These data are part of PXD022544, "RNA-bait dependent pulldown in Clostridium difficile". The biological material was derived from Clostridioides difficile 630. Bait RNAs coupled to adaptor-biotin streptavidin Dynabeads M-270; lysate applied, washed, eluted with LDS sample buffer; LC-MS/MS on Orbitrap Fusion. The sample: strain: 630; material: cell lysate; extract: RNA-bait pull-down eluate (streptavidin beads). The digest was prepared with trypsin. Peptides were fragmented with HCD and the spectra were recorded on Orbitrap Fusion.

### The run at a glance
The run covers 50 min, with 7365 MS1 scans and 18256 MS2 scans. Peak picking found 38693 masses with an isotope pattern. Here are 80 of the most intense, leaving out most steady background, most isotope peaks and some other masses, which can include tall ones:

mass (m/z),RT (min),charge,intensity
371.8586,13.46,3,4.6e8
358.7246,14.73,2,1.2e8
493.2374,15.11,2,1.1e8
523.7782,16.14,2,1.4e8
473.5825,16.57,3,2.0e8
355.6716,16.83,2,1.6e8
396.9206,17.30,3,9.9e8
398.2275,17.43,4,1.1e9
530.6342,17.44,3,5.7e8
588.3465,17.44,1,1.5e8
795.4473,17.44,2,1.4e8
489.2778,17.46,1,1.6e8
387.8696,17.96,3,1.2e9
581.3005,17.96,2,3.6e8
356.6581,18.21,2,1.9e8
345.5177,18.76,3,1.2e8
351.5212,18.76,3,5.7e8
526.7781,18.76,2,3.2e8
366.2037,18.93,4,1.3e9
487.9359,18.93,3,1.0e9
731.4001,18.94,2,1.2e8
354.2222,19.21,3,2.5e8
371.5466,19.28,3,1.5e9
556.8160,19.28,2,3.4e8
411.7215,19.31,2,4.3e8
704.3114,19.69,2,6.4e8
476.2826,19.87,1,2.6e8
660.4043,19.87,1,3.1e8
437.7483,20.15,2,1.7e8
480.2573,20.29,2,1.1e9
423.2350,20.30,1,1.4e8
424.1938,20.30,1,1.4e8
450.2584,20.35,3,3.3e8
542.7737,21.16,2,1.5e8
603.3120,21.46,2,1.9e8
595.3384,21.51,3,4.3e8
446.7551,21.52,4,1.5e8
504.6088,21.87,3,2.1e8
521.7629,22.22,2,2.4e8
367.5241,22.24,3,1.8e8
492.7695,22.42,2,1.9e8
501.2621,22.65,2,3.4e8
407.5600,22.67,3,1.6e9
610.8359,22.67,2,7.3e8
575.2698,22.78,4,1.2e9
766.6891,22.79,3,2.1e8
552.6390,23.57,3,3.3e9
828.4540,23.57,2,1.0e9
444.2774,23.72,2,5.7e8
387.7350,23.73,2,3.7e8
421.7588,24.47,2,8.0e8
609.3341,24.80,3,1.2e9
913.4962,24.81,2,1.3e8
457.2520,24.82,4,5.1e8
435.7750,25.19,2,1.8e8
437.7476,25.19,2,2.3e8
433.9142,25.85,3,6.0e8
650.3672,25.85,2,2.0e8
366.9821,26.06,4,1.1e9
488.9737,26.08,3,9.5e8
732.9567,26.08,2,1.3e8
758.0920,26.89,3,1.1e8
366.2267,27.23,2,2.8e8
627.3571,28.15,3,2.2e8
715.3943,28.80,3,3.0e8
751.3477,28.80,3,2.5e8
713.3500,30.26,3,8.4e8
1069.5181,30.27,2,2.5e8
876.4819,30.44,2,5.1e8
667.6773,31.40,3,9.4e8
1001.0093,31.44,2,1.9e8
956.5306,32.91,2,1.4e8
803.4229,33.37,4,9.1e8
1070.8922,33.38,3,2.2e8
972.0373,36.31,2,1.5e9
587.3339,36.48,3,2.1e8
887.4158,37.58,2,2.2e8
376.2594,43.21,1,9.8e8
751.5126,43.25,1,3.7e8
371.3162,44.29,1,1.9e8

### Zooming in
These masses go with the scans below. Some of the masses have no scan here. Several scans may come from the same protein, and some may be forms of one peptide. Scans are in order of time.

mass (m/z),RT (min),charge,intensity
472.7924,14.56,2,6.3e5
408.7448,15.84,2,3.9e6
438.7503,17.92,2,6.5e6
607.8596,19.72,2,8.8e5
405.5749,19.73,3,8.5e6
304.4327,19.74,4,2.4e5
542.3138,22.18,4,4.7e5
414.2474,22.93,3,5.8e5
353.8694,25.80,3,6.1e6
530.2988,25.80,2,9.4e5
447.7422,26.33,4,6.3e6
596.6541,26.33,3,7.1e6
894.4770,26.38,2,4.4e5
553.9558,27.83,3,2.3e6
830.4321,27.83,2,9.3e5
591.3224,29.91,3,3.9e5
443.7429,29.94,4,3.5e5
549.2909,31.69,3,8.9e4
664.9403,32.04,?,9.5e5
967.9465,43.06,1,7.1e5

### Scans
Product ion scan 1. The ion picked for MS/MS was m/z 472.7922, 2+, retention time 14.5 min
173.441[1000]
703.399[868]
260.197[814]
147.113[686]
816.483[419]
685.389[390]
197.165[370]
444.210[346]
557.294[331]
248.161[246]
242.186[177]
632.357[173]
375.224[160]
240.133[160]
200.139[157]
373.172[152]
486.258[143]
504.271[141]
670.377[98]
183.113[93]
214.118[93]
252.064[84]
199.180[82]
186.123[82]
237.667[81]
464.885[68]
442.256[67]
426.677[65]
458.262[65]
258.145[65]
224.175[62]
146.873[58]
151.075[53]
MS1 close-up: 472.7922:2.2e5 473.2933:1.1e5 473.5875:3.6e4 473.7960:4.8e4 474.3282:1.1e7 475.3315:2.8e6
Ranking:
#1 KIAKEDLK [99%]
Protein: Threonine--tRNA ligase (thrS, Q189B8)
Matched peaks:
ion	m/z
y_1	147.113
internal AK	200.139
b_2-H2O	224.175
internal KE-H2O	240.133
b_2	242.186
internal KE	258.145
y_2	260.197
internal KED	373.172
y_3	375.224
internal AKED	444.210
y_4-H2O	486.258
y_4	504.271
y_5	632.357
b_6	685.389
y_6	703.399
y_7	816.483

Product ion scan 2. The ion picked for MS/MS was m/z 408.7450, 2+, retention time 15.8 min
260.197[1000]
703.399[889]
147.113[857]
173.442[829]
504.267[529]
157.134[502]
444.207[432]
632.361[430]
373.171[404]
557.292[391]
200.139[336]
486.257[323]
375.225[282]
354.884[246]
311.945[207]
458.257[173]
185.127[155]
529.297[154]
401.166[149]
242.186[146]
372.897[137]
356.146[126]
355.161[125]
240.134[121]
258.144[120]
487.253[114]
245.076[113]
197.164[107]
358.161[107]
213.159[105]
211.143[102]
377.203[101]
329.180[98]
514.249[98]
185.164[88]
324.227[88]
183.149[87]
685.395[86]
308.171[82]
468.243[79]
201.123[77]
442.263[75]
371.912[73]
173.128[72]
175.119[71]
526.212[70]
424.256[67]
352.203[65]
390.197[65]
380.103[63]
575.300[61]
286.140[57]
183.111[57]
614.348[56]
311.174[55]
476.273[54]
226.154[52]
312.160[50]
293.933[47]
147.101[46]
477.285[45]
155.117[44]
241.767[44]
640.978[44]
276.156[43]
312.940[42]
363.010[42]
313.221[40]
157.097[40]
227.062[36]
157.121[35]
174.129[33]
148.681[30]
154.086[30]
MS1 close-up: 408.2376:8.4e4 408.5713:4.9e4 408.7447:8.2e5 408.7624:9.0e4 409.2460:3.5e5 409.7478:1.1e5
Compared with scan 1, the neutral mass is about 128.09 Da lighter. Recurring here: that scan's y_1, y_2, y_3, y_4, y_5 and y_6. Shifted by that mass: that scan's b_6 to 557.292 (b_5 here).
Ranking:
#1 IAKEDLK [95%]
Protein: Threonine--tRNA ligase (thrS, Q189B8)
Matched peaks:
ion	m/z
y_1	147.113
a_2	157.134
b_2	185.127
internal AK	200.139
internal KE-H2O	240.134
y_2-H2O	242.186
internal ED	245.076
internal KE	258.144
y_2	260.197
y_5-NH3(2+)	308.171
internal AKE-H2O	311.174
b_3	313.221
internal AKE	329.180
y_6(2+)	352.203
internal KED-H2O	355.161
internal EDL	358.161
internal KED	373.171
y_3	375.225
b_4-H2O	424.256
b_4	442.263
internal AKED	444.207
y_4-H2O	486.257
y_4	504.267
a_5	529.297
b_5	557.292
y_5-H2O	614.348
y_5	632.361
y_6	703.399

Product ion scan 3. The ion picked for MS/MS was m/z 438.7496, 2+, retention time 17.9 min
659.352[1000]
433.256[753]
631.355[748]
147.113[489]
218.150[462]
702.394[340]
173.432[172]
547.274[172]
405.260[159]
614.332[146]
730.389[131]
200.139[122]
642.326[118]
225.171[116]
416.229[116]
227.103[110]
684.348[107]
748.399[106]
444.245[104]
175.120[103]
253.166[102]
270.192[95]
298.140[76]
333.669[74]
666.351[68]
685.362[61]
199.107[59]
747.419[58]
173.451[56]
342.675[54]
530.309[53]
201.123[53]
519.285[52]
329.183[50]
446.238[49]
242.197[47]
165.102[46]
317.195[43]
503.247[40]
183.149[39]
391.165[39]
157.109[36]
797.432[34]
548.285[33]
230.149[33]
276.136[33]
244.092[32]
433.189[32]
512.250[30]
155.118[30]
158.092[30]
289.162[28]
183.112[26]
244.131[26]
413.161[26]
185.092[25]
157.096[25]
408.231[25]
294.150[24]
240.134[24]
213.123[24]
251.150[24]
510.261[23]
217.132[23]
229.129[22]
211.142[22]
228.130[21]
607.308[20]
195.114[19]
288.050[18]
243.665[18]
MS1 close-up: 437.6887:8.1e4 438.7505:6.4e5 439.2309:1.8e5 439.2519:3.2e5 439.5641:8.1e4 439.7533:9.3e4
Ranking:
#1 RLYPEAK [98%]
Protein: Threonine--tRNA ligase (thrS, Q189B8)
Matched peaks:
ion	m/z
y_1	147.113
internal PE-CO	199.107
y_2-H2O	200.139
y_2-NH3	201.123
y_2	218.150
internal PE	227.103
a_2	242.197
b_2-NH3	253.166
b_2	270.192
internal PEA	298.140
y_3-H2O	329.183
a_3	405.260
b_3-NH3	416.229
b_3	433.256
y_4	444.245
internal LYPE	503.247
b_4	530.309
y_5	607.308
a_5	631.355
b_5-NH3	642.326
b_5	659.352
a_6	702.394
b_6	730.389

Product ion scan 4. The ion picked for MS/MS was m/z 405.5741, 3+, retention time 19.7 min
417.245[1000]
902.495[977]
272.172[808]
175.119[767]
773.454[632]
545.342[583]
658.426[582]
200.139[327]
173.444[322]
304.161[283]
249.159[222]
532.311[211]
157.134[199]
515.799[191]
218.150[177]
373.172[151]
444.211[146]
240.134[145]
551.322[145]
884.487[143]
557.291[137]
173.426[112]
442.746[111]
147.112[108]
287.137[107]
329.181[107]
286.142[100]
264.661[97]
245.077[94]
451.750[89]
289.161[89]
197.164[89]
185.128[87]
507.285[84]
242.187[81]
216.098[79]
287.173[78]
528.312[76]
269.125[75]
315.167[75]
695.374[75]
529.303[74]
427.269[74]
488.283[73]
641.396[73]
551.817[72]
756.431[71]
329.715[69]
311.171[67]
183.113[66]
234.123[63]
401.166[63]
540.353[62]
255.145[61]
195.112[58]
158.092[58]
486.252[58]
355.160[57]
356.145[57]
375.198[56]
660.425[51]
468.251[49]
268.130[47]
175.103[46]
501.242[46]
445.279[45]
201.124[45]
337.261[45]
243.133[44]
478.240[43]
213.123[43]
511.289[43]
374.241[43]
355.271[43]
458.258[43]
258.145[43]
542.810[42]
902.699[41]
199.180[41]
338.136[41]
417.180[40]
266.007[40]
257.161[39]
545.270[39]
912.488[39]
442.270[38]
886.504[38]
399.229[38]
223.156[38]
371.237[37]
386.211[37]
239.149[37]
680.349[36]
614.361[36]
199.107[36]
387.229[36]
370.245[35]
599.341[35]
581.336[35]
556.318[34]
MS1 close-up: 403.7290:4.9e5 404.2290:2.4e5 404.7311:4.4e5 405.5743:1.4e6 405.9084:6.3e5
Against scan 2, the neutral mass is about 398.23 Da heavier. The peaks in common include scan 2's b_2, b_4 and b_5. Shifted by that mass, divided by the ion's charge: that scan's y_1 to 545.342 (y_4 here), y_2 to 658.426 (y_5 here), y_3 to 773.454 (y_6 here), y_4 to 902.495 (y_7 here), y_6(2+) to 551.322 (y_9(2+) here).
Ranking:
#1 IAKEDLKIER [99%]
Protein: Threonine--tRNA ligase (thrS, Q189B8)
Matched peaks:
ion	m/z
a_2	157.134
y_1-NH3	158.092
y_1	175.119
b_2	185.128
internal AK	200.139
b_4-NH3(2+)	213.123
internal KE-H2O	240.134
internal LK	242.187
internal IE	243.133
internal ED	245.077
internal KE	258.145
y_4-NH3(2+)	264.661
y_2-NH3	287.137
y_2	304.161
internal AKE-H2O	311.171
internal AKE	329.181
y_5(2+)	329.715
internal KED-H2O	355.160
internal LKI	355.271
internal KED	373.172
y_6(2+)	387.229
y_3-H2O	399.229
y_3	417.245
b_4	442.270
y_7-H2O(2+)	442.746
internal AKED	444.211
y_7(2+)	451.750
y_8-NH3(2+)	507.285
y_8(2+)	515.799
y_4-NH3	528.312
y_9-NH3(2+)	542.810
y_4	545.342
y_9(2+)	551.322
b_5	557.291
y_5-NH3	641.396
y_5	658.426
y_6-NH3	756.431
y_6	773.454
y_7-H2O	884.487
y_7	902.495

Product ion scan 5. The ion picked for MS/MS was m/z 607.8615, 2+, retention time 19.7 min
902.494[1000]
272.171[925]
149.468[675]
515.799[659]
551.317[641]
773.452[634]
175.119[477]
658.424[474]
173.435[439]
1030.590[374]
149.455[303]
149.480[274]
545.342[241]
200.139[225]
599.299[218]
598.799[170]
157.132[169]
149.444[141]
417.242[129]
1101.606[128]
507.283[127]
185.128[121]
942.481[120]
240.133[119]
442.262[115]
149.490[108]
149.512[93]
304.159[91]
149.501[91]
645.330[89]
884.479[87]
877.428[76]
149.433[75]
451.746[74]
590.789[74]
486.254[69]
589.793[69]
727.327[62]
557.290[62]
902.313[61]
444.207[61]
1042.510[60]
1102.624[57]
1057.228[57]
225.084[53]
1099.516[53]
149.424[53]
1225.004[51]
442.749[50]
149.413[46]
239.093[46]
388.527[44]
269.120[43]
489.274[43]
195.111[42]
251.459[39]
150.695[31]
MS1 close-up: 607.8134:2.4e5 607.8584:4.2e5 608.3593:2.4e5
The same neutral mass as scan 4, at another charge and at about the same time. The peaks in common include that scan's y_3, y_4, y_5, y_6, y_7, y_7(2+), y_8(2+) and y_9(2+).
Ranking:
#1 IAKEDLKIER [99%]
Protein: Threonine--tRNA ligase (thrS, Q189B8)
Matched peaks:
ion	m/z
a_2	157.132
y_1	175.119
b_2	185.128
internal AK	200.139
y_2	304.159
y_3	417.242
b_4	442.262
y_7-H2O(2+)	442.749
internal AKED	444.207
y_7(2+)	451.746
internal KEDL	486.254
y_8-NH3(2+)	507.283
y_8(2+)	515.799
y_4	545.342
y_9(2+)	551.317
b_5	557.290
y_5	658.424
y_6	773.452
y_7-H2O	884.479
y_7	902.494
y_8	1030.590
y_9	1101.606

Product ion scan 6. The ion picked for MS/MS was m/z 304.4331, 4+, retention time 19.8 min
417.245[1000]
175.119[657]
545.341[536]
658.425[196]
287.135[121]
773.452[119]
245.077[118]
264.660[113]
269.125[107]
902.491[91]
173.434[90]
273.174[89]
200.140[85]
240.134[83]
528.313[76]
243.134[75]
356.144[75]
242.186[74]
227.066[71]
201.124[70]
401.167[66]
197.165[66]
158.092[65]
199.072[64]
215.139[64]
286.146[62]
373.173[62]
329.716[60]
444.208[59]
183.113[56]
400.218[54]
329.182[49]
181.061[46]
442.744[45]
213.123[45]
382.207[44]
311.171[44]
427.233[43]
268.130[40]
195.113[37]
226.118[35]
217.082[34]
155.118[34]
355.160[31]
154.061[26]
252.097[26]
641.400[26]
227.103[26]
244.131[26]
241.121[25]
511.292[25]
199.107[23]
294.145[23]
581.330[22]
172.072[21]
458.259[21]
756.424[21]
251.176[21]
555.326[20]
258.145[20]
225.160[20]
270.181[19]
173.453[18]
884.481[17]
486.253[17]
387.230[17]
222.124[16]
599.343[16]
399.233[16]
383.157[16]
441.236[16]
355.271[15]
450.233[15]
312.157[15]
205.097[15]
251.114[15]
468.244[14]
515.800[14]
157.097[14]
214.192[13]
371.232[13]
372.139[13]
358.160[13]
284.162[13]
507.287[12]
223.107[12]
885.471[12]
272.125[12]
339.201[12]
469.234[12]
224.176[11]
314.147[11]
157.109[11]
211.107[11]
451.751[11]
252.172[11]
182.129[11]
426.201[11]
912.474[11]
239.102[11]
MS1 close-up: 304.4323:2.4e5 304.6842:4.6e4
The same neutral mass as scan 4, in a different charge state and at about the same time. Shared peaks include scan 4's y_4, y_5, y_5(2+), y_6, y_6(2+), y_7, y_7(2+) and y_8(2+).
Ranking:
#1 IAKEDLKIER [99%]
Protein: Threonine--tRNA ligase (thrS, Q189B8)
Matched peaks:
ion	m/z
y_1-H2O	157.109
y_1-NH3	158.092
y_1	175.119
internal AK	200.140
b_4-NH3(2+)	213.123
internal LK-CO	214.192
internal IE-CO	215.139
internal ED-CO	217.082
internal ED-H2O	227.066
internal KE-H2O	240.134
internal LK	242.186
internal IE	243.134
internal ED	245.077
internal KE	258.145
y_4-NH3(2+)	264.660
y_4(2+)	273.174
y_2-NH3	287.135
internal AKE-H2O	311.171
internal AKE	329.182
y_5(2+)	329.716
internal KED-H2O	355.160
internal LKI	355.271
internal EDL	358.160
internal KIE	371.232
internal KED	373.173
y_6(2+)	387.230
y_3-H2O	399.233
y_3-NH3	400.218
y_3	417.245
y_7-H2O(2+)	442.744
internal AKED	444.208
y_7(2+)	451.751
internal KEDL	486.253
y_8-NH3(2+)	507.287
y_8(2+)	515.800
y_4-NH3	528.313
y_4	545.341
y_5-NH3	641.400
y_5	658.425
y_6-NH3	756.424
y_6	773.452
y_7-H2O	884.481
y_7-NH3	885.471
y_7	902.491

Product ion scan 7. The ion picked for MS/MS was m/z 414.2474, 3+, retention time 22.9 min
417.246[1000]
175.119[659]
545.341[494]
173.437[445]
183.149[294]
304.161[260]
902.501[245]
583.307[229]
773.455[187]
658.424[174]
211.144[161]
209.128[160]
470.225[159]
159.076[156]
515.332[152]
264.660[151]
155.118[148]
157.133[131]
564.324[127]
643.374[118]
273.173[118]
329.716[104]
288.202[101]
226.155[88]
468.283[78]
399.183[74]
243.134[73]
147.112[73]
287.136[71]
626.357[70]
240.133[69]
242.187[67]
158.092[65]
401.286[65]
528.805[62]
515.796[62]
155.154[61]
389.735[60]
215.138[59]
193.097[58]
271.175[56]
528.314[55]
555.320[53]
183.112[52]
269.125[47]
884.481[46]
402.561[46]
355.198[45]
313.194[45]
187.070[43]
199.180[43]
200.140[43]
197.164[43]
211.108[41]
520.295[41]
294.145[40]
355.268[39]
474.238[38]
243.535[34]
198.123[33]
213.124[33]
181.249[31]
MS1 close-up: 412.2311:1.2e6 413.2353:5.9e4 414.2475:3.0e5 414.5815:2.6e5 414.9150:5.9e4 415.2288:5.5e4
Compared with scan 5, this peptide measures about 26.01 Da heavier. Shared peaks include scan 5's y_1, y_2, y_3, y_4, y_5, y_6, y_7 and y_8(2+). Shifted by that mass: that scan's b_2 to 211.144, b_4 to 468.283, b_5 to 583.307.
Ranking:
#1 [+26.0157]-IAKEDLKIER [75%]
#2 something else [25%]
Protein: Threonine--tRNA ligase (thrS, Q189B8), if the peptide is right
Matched peaks:
ion	m/z
y_1-NH3	158.092
y_1	175.119
a_2	183.149
internal AK	200.140
y_3(2+)	209.128
b_2	211.144
internal IE-CO	215.138
internal LK	242.187
internal IE	243.134
y_4-NH3(2+)	264.660
y_4(2+)	273.173
y_2-NH3	287.136
y_2	304.161
y_5(2+)	329.716
internal LKI	355.268
y_3	417.246
b_4	468.283
y_8(2+)	515.796
y_4-NH3	528.314
y_4	545.341
b_5	583.307
y_5	658.424
y_6	773.455
y_7-H2O	884.481
y_7	902.501

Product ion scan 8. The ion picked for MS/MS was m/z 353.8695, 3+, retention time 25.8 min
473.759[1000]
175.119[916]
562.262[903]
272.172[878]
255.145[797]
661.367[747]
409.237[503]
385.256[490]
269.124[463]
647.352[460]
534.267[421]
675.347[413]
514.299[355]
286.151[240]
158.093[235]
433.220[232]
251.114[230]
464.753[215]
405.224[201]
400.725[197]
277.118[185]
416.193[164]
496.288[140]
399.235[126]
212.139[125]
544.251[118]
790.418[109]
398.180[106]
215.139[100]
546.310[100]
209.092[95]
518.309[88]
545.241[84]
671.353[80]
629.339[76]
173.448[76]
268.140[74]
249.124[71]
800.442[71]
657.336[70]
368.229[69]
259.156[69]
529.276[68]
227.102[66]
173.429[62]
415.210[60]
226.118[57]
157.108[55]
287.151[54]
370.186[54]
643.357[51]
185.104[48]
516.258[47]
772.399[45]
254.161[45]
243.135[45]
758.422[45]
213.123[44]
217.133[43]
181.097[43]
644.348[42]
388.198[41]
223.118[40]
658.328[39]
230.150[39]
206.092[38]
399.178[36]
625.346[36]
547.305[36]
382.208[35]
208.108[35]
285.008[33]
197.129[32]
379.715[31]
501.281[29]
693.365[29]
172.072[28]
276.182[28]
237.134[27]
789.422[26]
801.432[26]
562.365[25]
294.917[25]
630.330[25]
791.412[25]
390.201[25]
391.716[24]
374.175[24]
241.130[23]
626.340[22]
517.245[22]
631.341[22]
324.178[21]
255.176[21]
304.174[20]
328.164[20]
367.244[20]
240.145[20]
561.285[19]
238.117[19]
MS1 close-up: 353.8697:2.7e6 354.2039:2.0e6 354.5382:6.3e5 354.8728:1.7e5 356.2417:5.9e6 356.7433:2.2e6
Ranking:
#1 IERFELPR [99%]
Protein: Threonine--tRNA ligase (thrS, Q189B8)
Matched peaks:
ion	m/z
y_1-H2O	157.108
y_1-NH3	158.093
y_1	175.119
a_2	215.139
b_2	243.135
internal FE-CO	249.124
y_2-H2O	254.161
y_2-NH3	255.145
internal ER-H2O	268.140
y_2	272.172
internal FE	277.118
internal ER	286.151
y_3-H2O	367.244
y_3-NH3	368.229
b_3-NH3	382.208
y_3	385.256
internal FEL	390.201
b_3	399.235
y_6-NH3(2+)	400.725
y_6(2+)	409.237
internal ERF-H2O	415.210
internal ERF	433.220
y_7-H2O(2+)	464.753
y_7(2+)	473.759
y_4-H2O	496.288
y_4	514.299
b_4-NH3	529.276
internal ERFE	562.262
y_5-H2O	643.357
a_5	647.352
b_5-H2O	657.336
y_5	661.367
b_5	675.347
y_6-NH3	800.442

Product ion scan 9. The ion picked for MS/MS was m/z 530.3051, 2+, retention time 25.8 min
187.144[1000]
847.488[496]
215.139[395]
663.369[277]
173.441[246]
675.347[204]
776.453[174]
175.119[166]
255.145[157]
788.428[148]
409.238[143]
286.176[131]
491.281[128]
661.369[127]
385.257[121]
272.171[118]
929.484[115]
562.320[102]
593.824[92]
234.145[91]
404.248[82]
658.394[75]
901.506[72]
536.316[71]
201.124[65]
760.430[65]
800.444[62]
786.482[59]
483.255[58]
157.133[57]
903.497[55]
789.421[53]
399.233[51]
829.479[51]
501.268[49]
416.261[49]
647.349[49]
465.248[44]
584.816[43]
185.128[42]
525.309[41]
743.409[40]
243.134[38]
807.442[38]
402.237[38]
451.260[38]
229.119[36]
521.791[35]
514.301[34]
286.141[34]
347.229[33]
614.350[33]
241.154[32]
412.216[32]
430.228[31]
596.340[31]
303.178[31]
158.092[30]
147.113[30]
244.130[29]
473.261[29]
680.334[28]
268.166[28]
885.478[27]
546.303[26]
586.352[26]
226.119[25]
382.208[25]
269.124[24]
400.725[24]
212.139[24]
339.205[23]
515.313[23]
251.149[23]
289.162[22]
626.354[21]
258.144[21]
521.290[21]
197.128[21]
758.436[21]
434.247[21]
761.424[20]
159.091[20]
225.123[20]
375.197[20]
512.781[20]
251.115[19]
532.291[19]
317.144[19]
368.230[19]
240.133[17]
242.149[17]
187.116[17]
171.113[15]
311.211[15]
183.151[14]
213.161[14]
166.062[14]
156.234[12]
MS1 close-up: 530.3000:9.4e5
Same neutral mass as scan 8, in a different charge state and at about the same time. Recurring here: that scan's b_3, b_5, y_1, y_2, y_3, y_4, y_5 and y_6(2+).
Ranking:
#1 IERFELPR [90%]
Protein: Threonine--tRNA ligase (thrS, Q189B8)
Matched peaks:
ion	m/z
y_1-NH3	158.092
y_1	175.119
a_2	215.139
b_2-H2O	225.123
b_2	243.134
y_2-NH3	255.145
y_2	272.171
y_3-NH3	368.230
b_3-NH3	382.208
y_3	385.257
b_3	399.233
y_6-NH3(2+)	400.725
y_6(2+)	409.238
b_7-H2O(2+)	434.247
y_7-NH3(2+)	465.248
y_4	514.301
prec-H2O(2+)	521.290
prec-NH3(2+)	521.791
b_4	546.303
a_5	647.349
y_5	661.369
b_5	675.347
a_6	760.430
b_6	788.428
y_6-NH3	800.444
b_7	885.478
y_7-NH3	929.484

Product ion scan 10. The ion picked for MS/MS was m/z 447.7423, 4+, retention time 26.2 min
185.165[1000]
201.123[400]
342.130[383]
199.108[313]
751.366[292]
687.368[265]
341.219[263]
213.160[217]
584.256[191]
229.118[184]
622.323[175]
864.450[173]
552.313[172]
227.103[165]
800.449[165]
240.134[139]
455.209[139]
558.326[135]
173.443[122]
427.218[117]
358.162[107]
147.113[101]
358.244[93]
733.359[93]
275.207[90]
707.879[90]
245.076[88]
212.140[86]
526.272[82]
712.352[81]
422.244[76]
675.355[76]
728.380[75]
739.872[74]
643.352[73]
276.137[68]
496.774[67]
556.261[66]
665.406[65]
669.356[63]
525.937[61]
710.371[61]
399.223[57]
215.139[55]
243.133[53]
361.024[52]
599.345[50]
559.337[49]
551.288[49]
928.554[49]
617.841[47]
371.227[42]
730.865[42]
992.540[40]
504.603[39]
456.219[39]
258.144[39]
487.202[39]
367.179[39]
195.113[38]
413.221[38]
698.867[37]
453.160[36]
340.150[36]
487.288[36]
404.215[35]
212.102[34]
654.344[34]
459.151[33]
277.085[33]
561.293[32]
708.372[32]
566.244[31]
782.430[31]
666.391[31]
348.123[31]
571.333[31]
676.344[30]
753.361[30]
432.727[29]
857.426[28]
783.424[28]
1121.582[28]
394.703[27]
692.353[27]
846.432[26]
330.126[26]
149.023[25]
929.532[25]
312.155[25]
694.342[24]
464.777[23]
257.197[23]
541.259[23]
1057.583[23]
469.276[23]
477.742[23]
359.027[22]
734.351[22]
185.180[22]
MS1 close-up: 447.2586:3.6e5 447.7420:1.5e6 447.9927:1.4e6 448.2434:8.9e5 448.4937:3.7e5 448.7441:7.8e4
Ranking:
#1 LVPEDLEKIEAEM[+15.9949]KK [99%]
Protein: Threonine--tRNA ligase (thrS, Q189B8)
Matched peaks:
ion	m/z
y_1	147.113
a_2	185.165
b_2	213.160
y_2-H2O	257.197
y_2	275.207
internal EDL-H2O	340.150
internal PED	342.130
internal AEM[+15.9949]	348.123
internal EDL	358.162
y_3-CH4SO	358.244
y_6-H2O(2+)	367.179
internal LEK	371.227
y_13(4+)	394.703
y_3	422.244
y_7(2+)	432.727
y_8-CH4SO(2+)	464.777
internal EDLE	487.202
y_4-CH4SO	487.288
y_8(2+)	496.774
y_13(3+)	525.937
y_13(3+) 13C	526.272
y_4	551.288
y_5-CH4SO	558.326
y_9(2+)	561.293
internal PEDLE	584.256
y_10(2+)	617.841
y_5	622.323
y_11-CH4SO(2+)	643.352
y_11(2+)	675.355
y_6-CH4SO	687.368
y_12-CH4SO(2+)	707.879
internal PEDLEK	712.352
y_12-H2O(2+)	730.865
y_6-H2O	733.359
y_12(2+)	739.872
y_6	751.366
y_7-CH4SO	800.449
y_7-H2O	846.432
y_7	864.450
y_8	992.540
y_9-CH4SO	1057.583
y_9	1121.582

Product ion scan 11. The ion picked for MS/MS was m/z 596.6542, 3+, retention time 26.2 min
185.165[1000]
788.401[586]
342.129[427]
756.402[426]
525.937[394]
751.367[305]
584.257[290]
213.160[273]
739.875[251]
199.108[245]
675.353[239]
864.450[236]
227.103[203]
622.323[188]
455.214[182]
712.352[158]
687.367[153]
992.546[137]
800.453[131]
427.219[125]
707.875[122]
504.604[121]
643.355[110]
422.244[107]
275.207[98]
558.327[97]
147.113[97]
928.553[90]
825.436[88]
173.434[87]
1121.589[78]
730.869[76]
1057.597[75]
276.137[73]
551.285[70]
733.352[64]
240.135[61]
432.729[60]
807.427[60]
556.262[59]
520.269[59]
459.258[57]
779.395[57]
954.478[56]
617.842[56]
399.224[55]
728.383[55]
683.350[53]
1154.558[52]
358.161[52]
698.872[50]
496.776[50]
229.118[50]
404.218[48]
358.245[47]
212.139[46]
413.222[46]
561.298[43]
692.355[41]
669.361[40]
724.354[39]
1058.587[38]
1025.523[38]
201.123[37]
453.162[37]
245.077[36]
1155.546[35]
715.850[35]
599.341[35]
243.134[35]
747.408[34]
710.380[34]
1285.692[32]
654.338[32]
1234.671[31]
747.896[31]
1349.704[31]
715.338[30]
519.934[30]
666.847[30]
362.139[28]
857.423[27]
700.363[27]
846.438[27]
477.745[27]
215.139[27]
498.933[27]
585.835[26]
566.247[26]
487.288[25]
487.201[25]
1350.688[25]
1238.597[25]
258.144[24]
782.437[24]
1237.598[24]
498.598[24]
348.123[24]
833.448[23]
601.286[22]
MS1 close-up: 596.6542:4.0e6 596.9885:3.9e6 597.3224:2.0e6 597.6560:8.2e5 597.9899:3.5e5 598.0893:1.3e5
Same neutral mass as scan 10, at another charge and at about the same time. Recurring here: that scan's y_8, y_8(2+), y_9, y_9(2+), y_10(2+), y_11(2+), y_12(2+) and y_13(3+).
Ranking:
#1 LVPEDLEKIEAEM[+15.9949]KK [99%]
Protein: Threonine--tRNA ligase (thrS, Q189B8)
Matched peaks:
ion	m/z
y_1	147.113
a_2	185.165
internal PE-CO	199.108
internal DL-CO	201.123
b_2	213.160
internal LE-CO	215.139
internal PE	227.103
internal DL	229.118
internal EK-H2O	240.135
internal LE	243.134
internal ED	245.077
internal EK	258.144
y_2	275.207
internal M[+15.9949]K	276.137
internal PED	342.129
internal AEM[+15.9949]	348.123
internal EDL	358.161
y_3-CH4SO	358.245
y_3	422.244
y_7(2+)	432.729
internal PEDL	455.214
internal EDLE	487.201
y_4-CH4SO	487.288
y_8(2+)	496.776
y_13(3+)	525.937
y_4	551.285
y_5-CH4SO	558.327
y_9(2+)	561.298
internal PEDLE	584.257
y_10(2+)	617.842
y_5	622.323
y_11-CH4SO(2+)	643.355
y_11-NH3(2+)	666.847
y_11(2+)	675.353
y_6-CH4SO	687.367
y_12-CH4SO(2+)	707.875
internal PEDLEK	712.352
y_12-H2O(2+)	730.869
y_6-H2O	733.352
y_12(2+)	739.875
y_6	751.367
y_13-CH4SO(2+)	756.402
y_13-H2O(2+)	779.395
y_13(2+)	788.401
y_7-CH4SO	800.453
y_7-H2O	846.438
y_7	864.450
y_8-CH4SO	928.553
y_8	992.546
y_9-CH4SO	1057.597
y_9	1121.589
y_10	1234.671
y_11	1349.704

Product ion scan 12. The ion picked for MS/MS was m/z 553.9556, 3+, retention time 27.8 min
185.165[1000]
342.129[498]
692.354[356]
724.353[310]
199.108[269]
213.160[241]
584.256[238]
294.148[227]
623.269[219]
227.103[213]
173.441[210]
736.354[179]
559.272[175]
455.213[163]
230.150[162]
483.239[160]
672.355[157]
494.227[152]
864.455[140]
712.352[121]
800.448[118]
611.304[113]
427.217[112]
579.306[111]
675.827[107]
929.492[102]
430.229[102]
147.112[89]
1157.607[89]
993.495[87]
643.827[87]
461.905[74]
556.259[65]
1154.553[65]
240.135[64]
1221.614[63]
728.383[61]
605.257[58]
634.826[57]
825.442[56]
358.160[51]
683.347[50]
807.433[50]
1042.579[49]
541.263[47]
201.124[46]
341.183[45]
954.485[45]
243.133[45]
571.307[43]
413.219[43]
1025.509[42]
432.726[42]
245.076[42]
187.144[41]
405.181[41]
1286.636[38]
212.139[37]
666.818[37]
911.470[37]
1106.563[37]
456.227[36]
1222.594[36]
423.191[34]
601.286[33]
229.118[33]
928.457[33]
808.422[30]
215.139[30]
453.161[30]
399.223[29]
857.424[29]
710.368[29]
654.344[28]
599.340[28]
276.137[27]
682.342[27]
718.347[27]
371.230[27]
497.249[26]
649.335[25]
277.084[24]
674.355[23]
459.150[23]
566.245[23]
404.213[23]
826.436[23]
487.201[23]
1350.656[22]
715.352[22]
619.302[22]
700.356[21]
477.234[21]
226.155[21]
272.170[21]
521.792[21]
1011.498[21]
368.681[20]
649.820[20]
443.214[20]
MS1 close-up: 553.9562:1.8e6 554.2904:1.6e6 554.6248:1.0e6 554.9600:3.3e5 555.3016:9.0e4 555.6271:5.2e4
Against scan 10, this peptide measures about 128.10 Da lighter. Shared peaks include that scan's b_2 and y_1. Shifted by that mass: that scan's y_3 to 294.148 (y_2 here), y_4 to 423.191 (y_3 here), y_5 to 494.227 (y_4 here), y_6 to 623.269 (y_5 here), y_7 to 736.354 (y_6 here).
Ranking:
#1 LVPEDLEKIEAEM[+15.9949]K [99%]
Protein: Threonine--tRNA ligase (thrS, Q189B8)
Matched peaks:
ion	m/z
y_1	147.112
a_2	185.165
b_2	213.160
y_2-CH4SO	230.150
y_2-H2O	276.137
y_2	294.148
internal PED	342.129
internal EDL	358.160
y_6(2+)	368.681
internal LEK	371.230
y_3-H2O	405.181
y_3	423.191
y_4-CH4SO	430.229
y_7(2+)	432.726
internal IEAE	443.214
internal PEDL	455.213
y_12(3+)	483.239
internal EDLE	487.201
y_4	494.227
y_8(2+)	497.249
y_5-CH4SO	559.272
y_10-CH4SO(2+)	579.306
internal PEDLE	584.256
y_5-H2O	605.257
y_10(2+)	611.304
y_5	623.269
y_11-CH4SO(2+)	643.827
y_11-H2O(2+)	666.818
y_6-CH4SO	672.355
y_11(2+)	675.827
y_12-CH4SO(2+)	692.354
internal PEDLEK	712.352
y_12-H2O(2+)	715.352
y_6-H2O	718.347
y_12(2+)	724.353
y_6	736.354
y_7-CH4SO	800.448
y_7	864.455
y_8-CH4SO	929.492
y_8	993.495
y_9-CH4SO	1042.579
y_10-CH4SO	1157.607
y_10	1221.614
y_11	1350.656

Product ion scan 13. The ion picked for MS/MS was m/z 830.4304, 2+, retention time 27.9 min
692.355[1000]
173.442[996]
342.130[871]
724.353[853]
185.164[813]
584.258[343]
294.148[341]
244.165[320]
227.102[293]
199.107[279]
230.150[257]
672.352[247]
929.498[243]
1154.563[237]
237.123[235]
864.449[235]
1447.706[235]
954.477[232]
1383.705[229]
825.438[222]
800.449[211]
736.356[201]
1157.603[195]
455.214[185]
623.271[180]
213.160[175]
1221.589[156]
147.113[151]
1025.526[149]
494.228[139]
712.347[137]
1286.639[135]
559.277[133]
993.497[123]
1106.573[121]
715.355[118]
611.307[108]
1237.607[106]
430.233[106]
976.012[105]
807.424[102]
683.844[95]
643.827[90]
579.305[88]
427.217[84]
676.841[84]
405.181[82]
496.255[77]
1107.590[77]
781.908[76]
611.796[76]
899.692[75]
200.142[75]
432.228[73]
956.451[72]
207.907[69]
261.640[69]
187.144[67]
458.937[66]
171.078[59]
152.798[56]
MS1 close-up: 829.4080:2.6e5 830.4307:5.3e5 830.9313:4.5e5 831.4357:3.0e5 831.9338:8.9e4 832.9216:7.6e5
Same neutral mass as scan 12, at another charge and at about the same time. The peaks in common include scan 12's y_2, y_4, y_5, y_6, y_7, y_8, y_10(2+) and y_12(2+).
Ranking:
#1 LVPEDLEKIEAEM[+15.9949]K [99%]
Protein: Threonine--tRNA ligase (thrS, Q189B8)
Matched peaks:
ion	m/z
y_1	147.113
a_2	185.164
b_2	213.160
y_2-CH4SO	230.150
y_2	294.148
internal PED	342.130
y_3-H2O	405.181
y_4-CH4SO	430.233
internal PEDL	455.214
y_4	494.228
y_10-CH4SO(2+)	579.305
internal PEDLE	584.258
y_10(2+)	611.307
y_5	623.271
y_6-CH4SO	672.352
y_12-CH4SO(2+)	692.355
internal PEDLEK	712.347
y_12-H2O(2+)	715.355
y_12(2+)	724.353
y_6	736.356
y_7-CH4SO	800.449
y_7	864.449
y_8-CH4SO	929.498
y_8	993.497
y_9	1106.573
y_10-CH4SO	1157.603
y_11-CH4SO	1286.639
y_12-CH4SO	1383.705
y_12	1447.706

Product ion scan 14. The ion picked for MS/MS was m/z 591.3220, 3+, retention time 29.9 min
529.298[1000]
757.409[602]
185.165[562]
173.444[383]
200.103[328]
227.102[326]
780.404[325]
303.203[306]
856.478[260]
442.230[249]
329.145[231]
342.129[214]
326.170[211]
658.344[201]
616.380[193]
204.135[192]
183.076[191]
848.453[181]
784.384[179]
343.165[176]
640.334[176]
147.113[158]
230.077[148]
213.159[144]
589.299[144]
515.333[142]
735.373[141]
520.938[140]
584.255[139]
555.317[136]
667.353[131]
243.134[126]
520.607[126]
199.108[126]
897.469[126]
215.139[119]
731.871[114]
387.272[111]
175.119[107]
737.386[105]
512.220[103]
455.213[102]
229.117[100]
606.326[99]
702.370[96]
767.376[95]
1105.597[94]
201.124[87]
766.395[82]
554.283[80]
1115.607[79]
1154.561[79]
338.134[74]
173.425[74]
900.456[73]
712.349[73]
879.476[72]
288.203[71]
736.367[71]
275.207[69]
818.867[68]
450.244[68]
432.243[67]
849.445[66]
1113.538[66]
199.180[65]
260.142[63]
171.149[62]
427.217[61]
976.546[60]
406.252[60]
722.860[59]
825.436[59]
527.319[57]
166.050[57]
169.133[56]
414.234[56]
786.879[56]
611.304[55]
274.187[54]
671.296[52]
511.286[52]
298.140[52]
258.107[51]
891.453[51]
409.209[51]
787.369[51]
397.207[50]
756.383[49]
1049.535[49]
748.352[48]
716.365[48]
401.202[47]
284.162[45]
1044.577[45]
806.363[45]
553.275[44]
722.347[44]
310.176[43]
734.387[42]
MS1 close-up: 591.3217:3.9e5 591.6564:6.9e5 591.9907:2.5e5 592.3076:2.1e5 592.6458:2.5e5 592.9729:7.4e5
Against scan 10, the neutral mass is about 16.00 Da lighter. The peaks in common include scan 10's b_2, y_1 and y_2. Moved by the same mass: that scan's y_3 to 406.252, y_5 to 606.326, y_6 to 735.373, y_7 to 848.453, y_8 to 976.546.
Ranking:
#1 LVPEDLEKIEAEMKK [99%]
Protein: Threonine--tRNA ligase (thrS, Q189B8)
Matched peaks:
ion	m/z
y_1	147.113
a_2	185.165
b_2	213.159
y_2	275.207
internal VPE	326.170
internal PED	342.129
y_3	406.252
internal PEDL	455.213
y_13(3+)	520.607
y_13(3+) 13C	520.938
b_5	554.283
internal PEDLE	584.255
y_5-NH3	589.299
y_5	606.326
y_11-H2O(2+)	658.344
y_11(2+)	667.353
internal PEDLEK	712.349
y_12-H2O(2+)	722.860
y_12(2+)	731.871
y_6	735.373
y_13(2+)	780.404
y_7	848.453
y_8	976.546
y_9	1105.597

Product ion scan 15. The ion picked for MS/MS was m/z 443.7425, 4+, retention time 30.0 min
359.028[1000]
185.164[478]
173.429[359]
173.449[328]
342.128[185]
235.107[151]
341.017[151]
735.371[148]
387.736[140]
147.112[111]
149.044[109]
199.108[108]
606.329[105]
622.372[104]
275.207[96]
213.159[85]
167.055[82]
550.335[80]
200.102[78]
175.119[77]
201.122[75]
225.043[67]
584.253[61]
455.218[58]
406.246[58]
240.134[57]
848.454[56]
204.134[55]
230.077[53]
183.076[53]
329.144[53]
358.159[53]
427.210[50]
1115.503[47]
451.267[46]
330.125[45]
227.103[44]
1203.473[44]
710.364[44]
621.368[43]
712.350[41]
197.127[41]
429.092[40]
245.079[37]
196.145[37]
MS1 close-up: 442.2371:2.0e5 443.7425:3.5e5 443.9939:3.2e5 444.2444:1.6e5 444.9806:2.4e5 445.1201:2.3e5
The same neutral mass as scan 14, at another charge and at about the same time. The peaks in common include that scan's b_2, y_1, y_2, y_3, y_5, y_6 and y_7.
Ranking:
#1 LVPEDLEKIEAEMKK [99%]
Protein: Threonine--tRNA ligase (thrS, Q189B8)
Matched peaks:
ion	m/z
y_1	147.112
a_2	185.164
b_2	213.159
y_2	275.207
internal PED	342.128
internal EDL	358.159
y_3	406.246
internal PEDLE	584.253
y_5	606.329
internal PEDLEK	712.350
y_6	735.371
y_7	848.454

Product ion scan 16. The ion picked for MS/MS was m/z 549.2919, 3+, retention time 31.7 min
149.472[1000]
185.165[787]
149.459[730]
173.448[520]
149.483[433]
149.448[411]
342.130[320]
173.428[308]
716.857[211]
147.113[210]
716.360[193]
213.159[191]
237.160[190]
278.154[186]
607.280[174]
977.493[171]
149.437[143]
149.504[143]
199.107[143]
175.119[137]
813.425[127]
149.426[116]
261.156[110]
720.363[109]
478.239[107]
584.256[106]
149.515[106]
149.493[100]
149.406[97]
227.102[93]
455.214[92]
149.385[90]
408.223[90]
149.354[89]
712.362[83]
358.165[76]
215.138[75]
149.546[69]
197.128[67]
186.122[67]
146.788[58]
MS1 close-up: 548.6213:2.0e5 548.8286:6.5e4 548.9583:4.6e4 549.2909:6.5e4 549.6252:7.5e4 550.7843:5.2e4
Ranking:
#1 LVPEDLEKIEAEMK with an M+2 precursor [99%]
Protein: Threonine--tRNA ligase (thrS, Q189B8)
Matched peaks:
ion	m/z
y_1	147.113
a_2	185.165
b_2	213.159
y_2	278.154
internal PED	342.130
internal EDL	358.165
internal PEDL	455.214
y_4	478.239
internal PEDLE	584.256
y_5	607.280
y_12(2+)	716.360
y_12(2+) 13C	716.857
y_6	720.363
y_8	977.493

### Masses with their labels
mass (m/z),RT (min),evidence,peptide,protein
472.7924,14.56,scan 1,KIAKEDLK,thrS
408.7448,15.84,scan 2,IAKEDLK,thrS
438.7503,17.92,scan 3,RLYPEAK,thrS
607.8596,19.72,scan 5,IAKEDLKIER,thrS
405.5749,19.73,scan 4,IAKEDLKIER,thrS
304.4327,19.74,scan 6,IAKEDLKIER,thrS
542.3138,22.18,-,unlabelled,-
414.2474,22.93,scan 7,[+26.0157]-IAKEDLKIER (uncertain),"thrS, if the peptide is right"
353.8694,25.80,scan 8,IERFELPR,thrS
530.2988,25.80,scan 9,IERFELPR,thrS
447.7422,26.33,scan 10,LVPEDLEKIEAEM[+15.9949]KK,thrS
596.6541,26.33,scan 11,LVPEDLEKIEAEM[+15.9949]KK,thrS
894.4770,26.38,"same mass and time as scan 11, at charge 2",LVPEDLEKIEAEM[+15.9949]KK,thrS
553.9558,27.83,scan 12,LVPEDLEKIEAEM[+15.9949]K,thrS
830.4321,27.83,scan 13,LVPEDLEKIEAEM[+15.9949]K,thrS
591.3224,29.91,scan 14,LVPEDLEKIEAEMKK,thrS
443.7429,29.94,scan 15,LVPEDLEKIEAEMKK,thrS
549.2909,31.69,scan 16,LVPEDLEKIEAEMK with an M+2 precursor,thrS
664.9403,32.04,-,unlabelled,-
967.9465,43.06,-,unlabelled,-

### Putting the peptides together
- Scans 1, 2, 3, 4, 5, 6, 8, 9, 10, 11, 12, 13, 14, 15 and 16: 7 peptides of Threonine--tRNA ligase (thrS, Q189B8). These scans cover residues 85-91 and 112-141 of its 639 residues. Scan 7 may belong here too.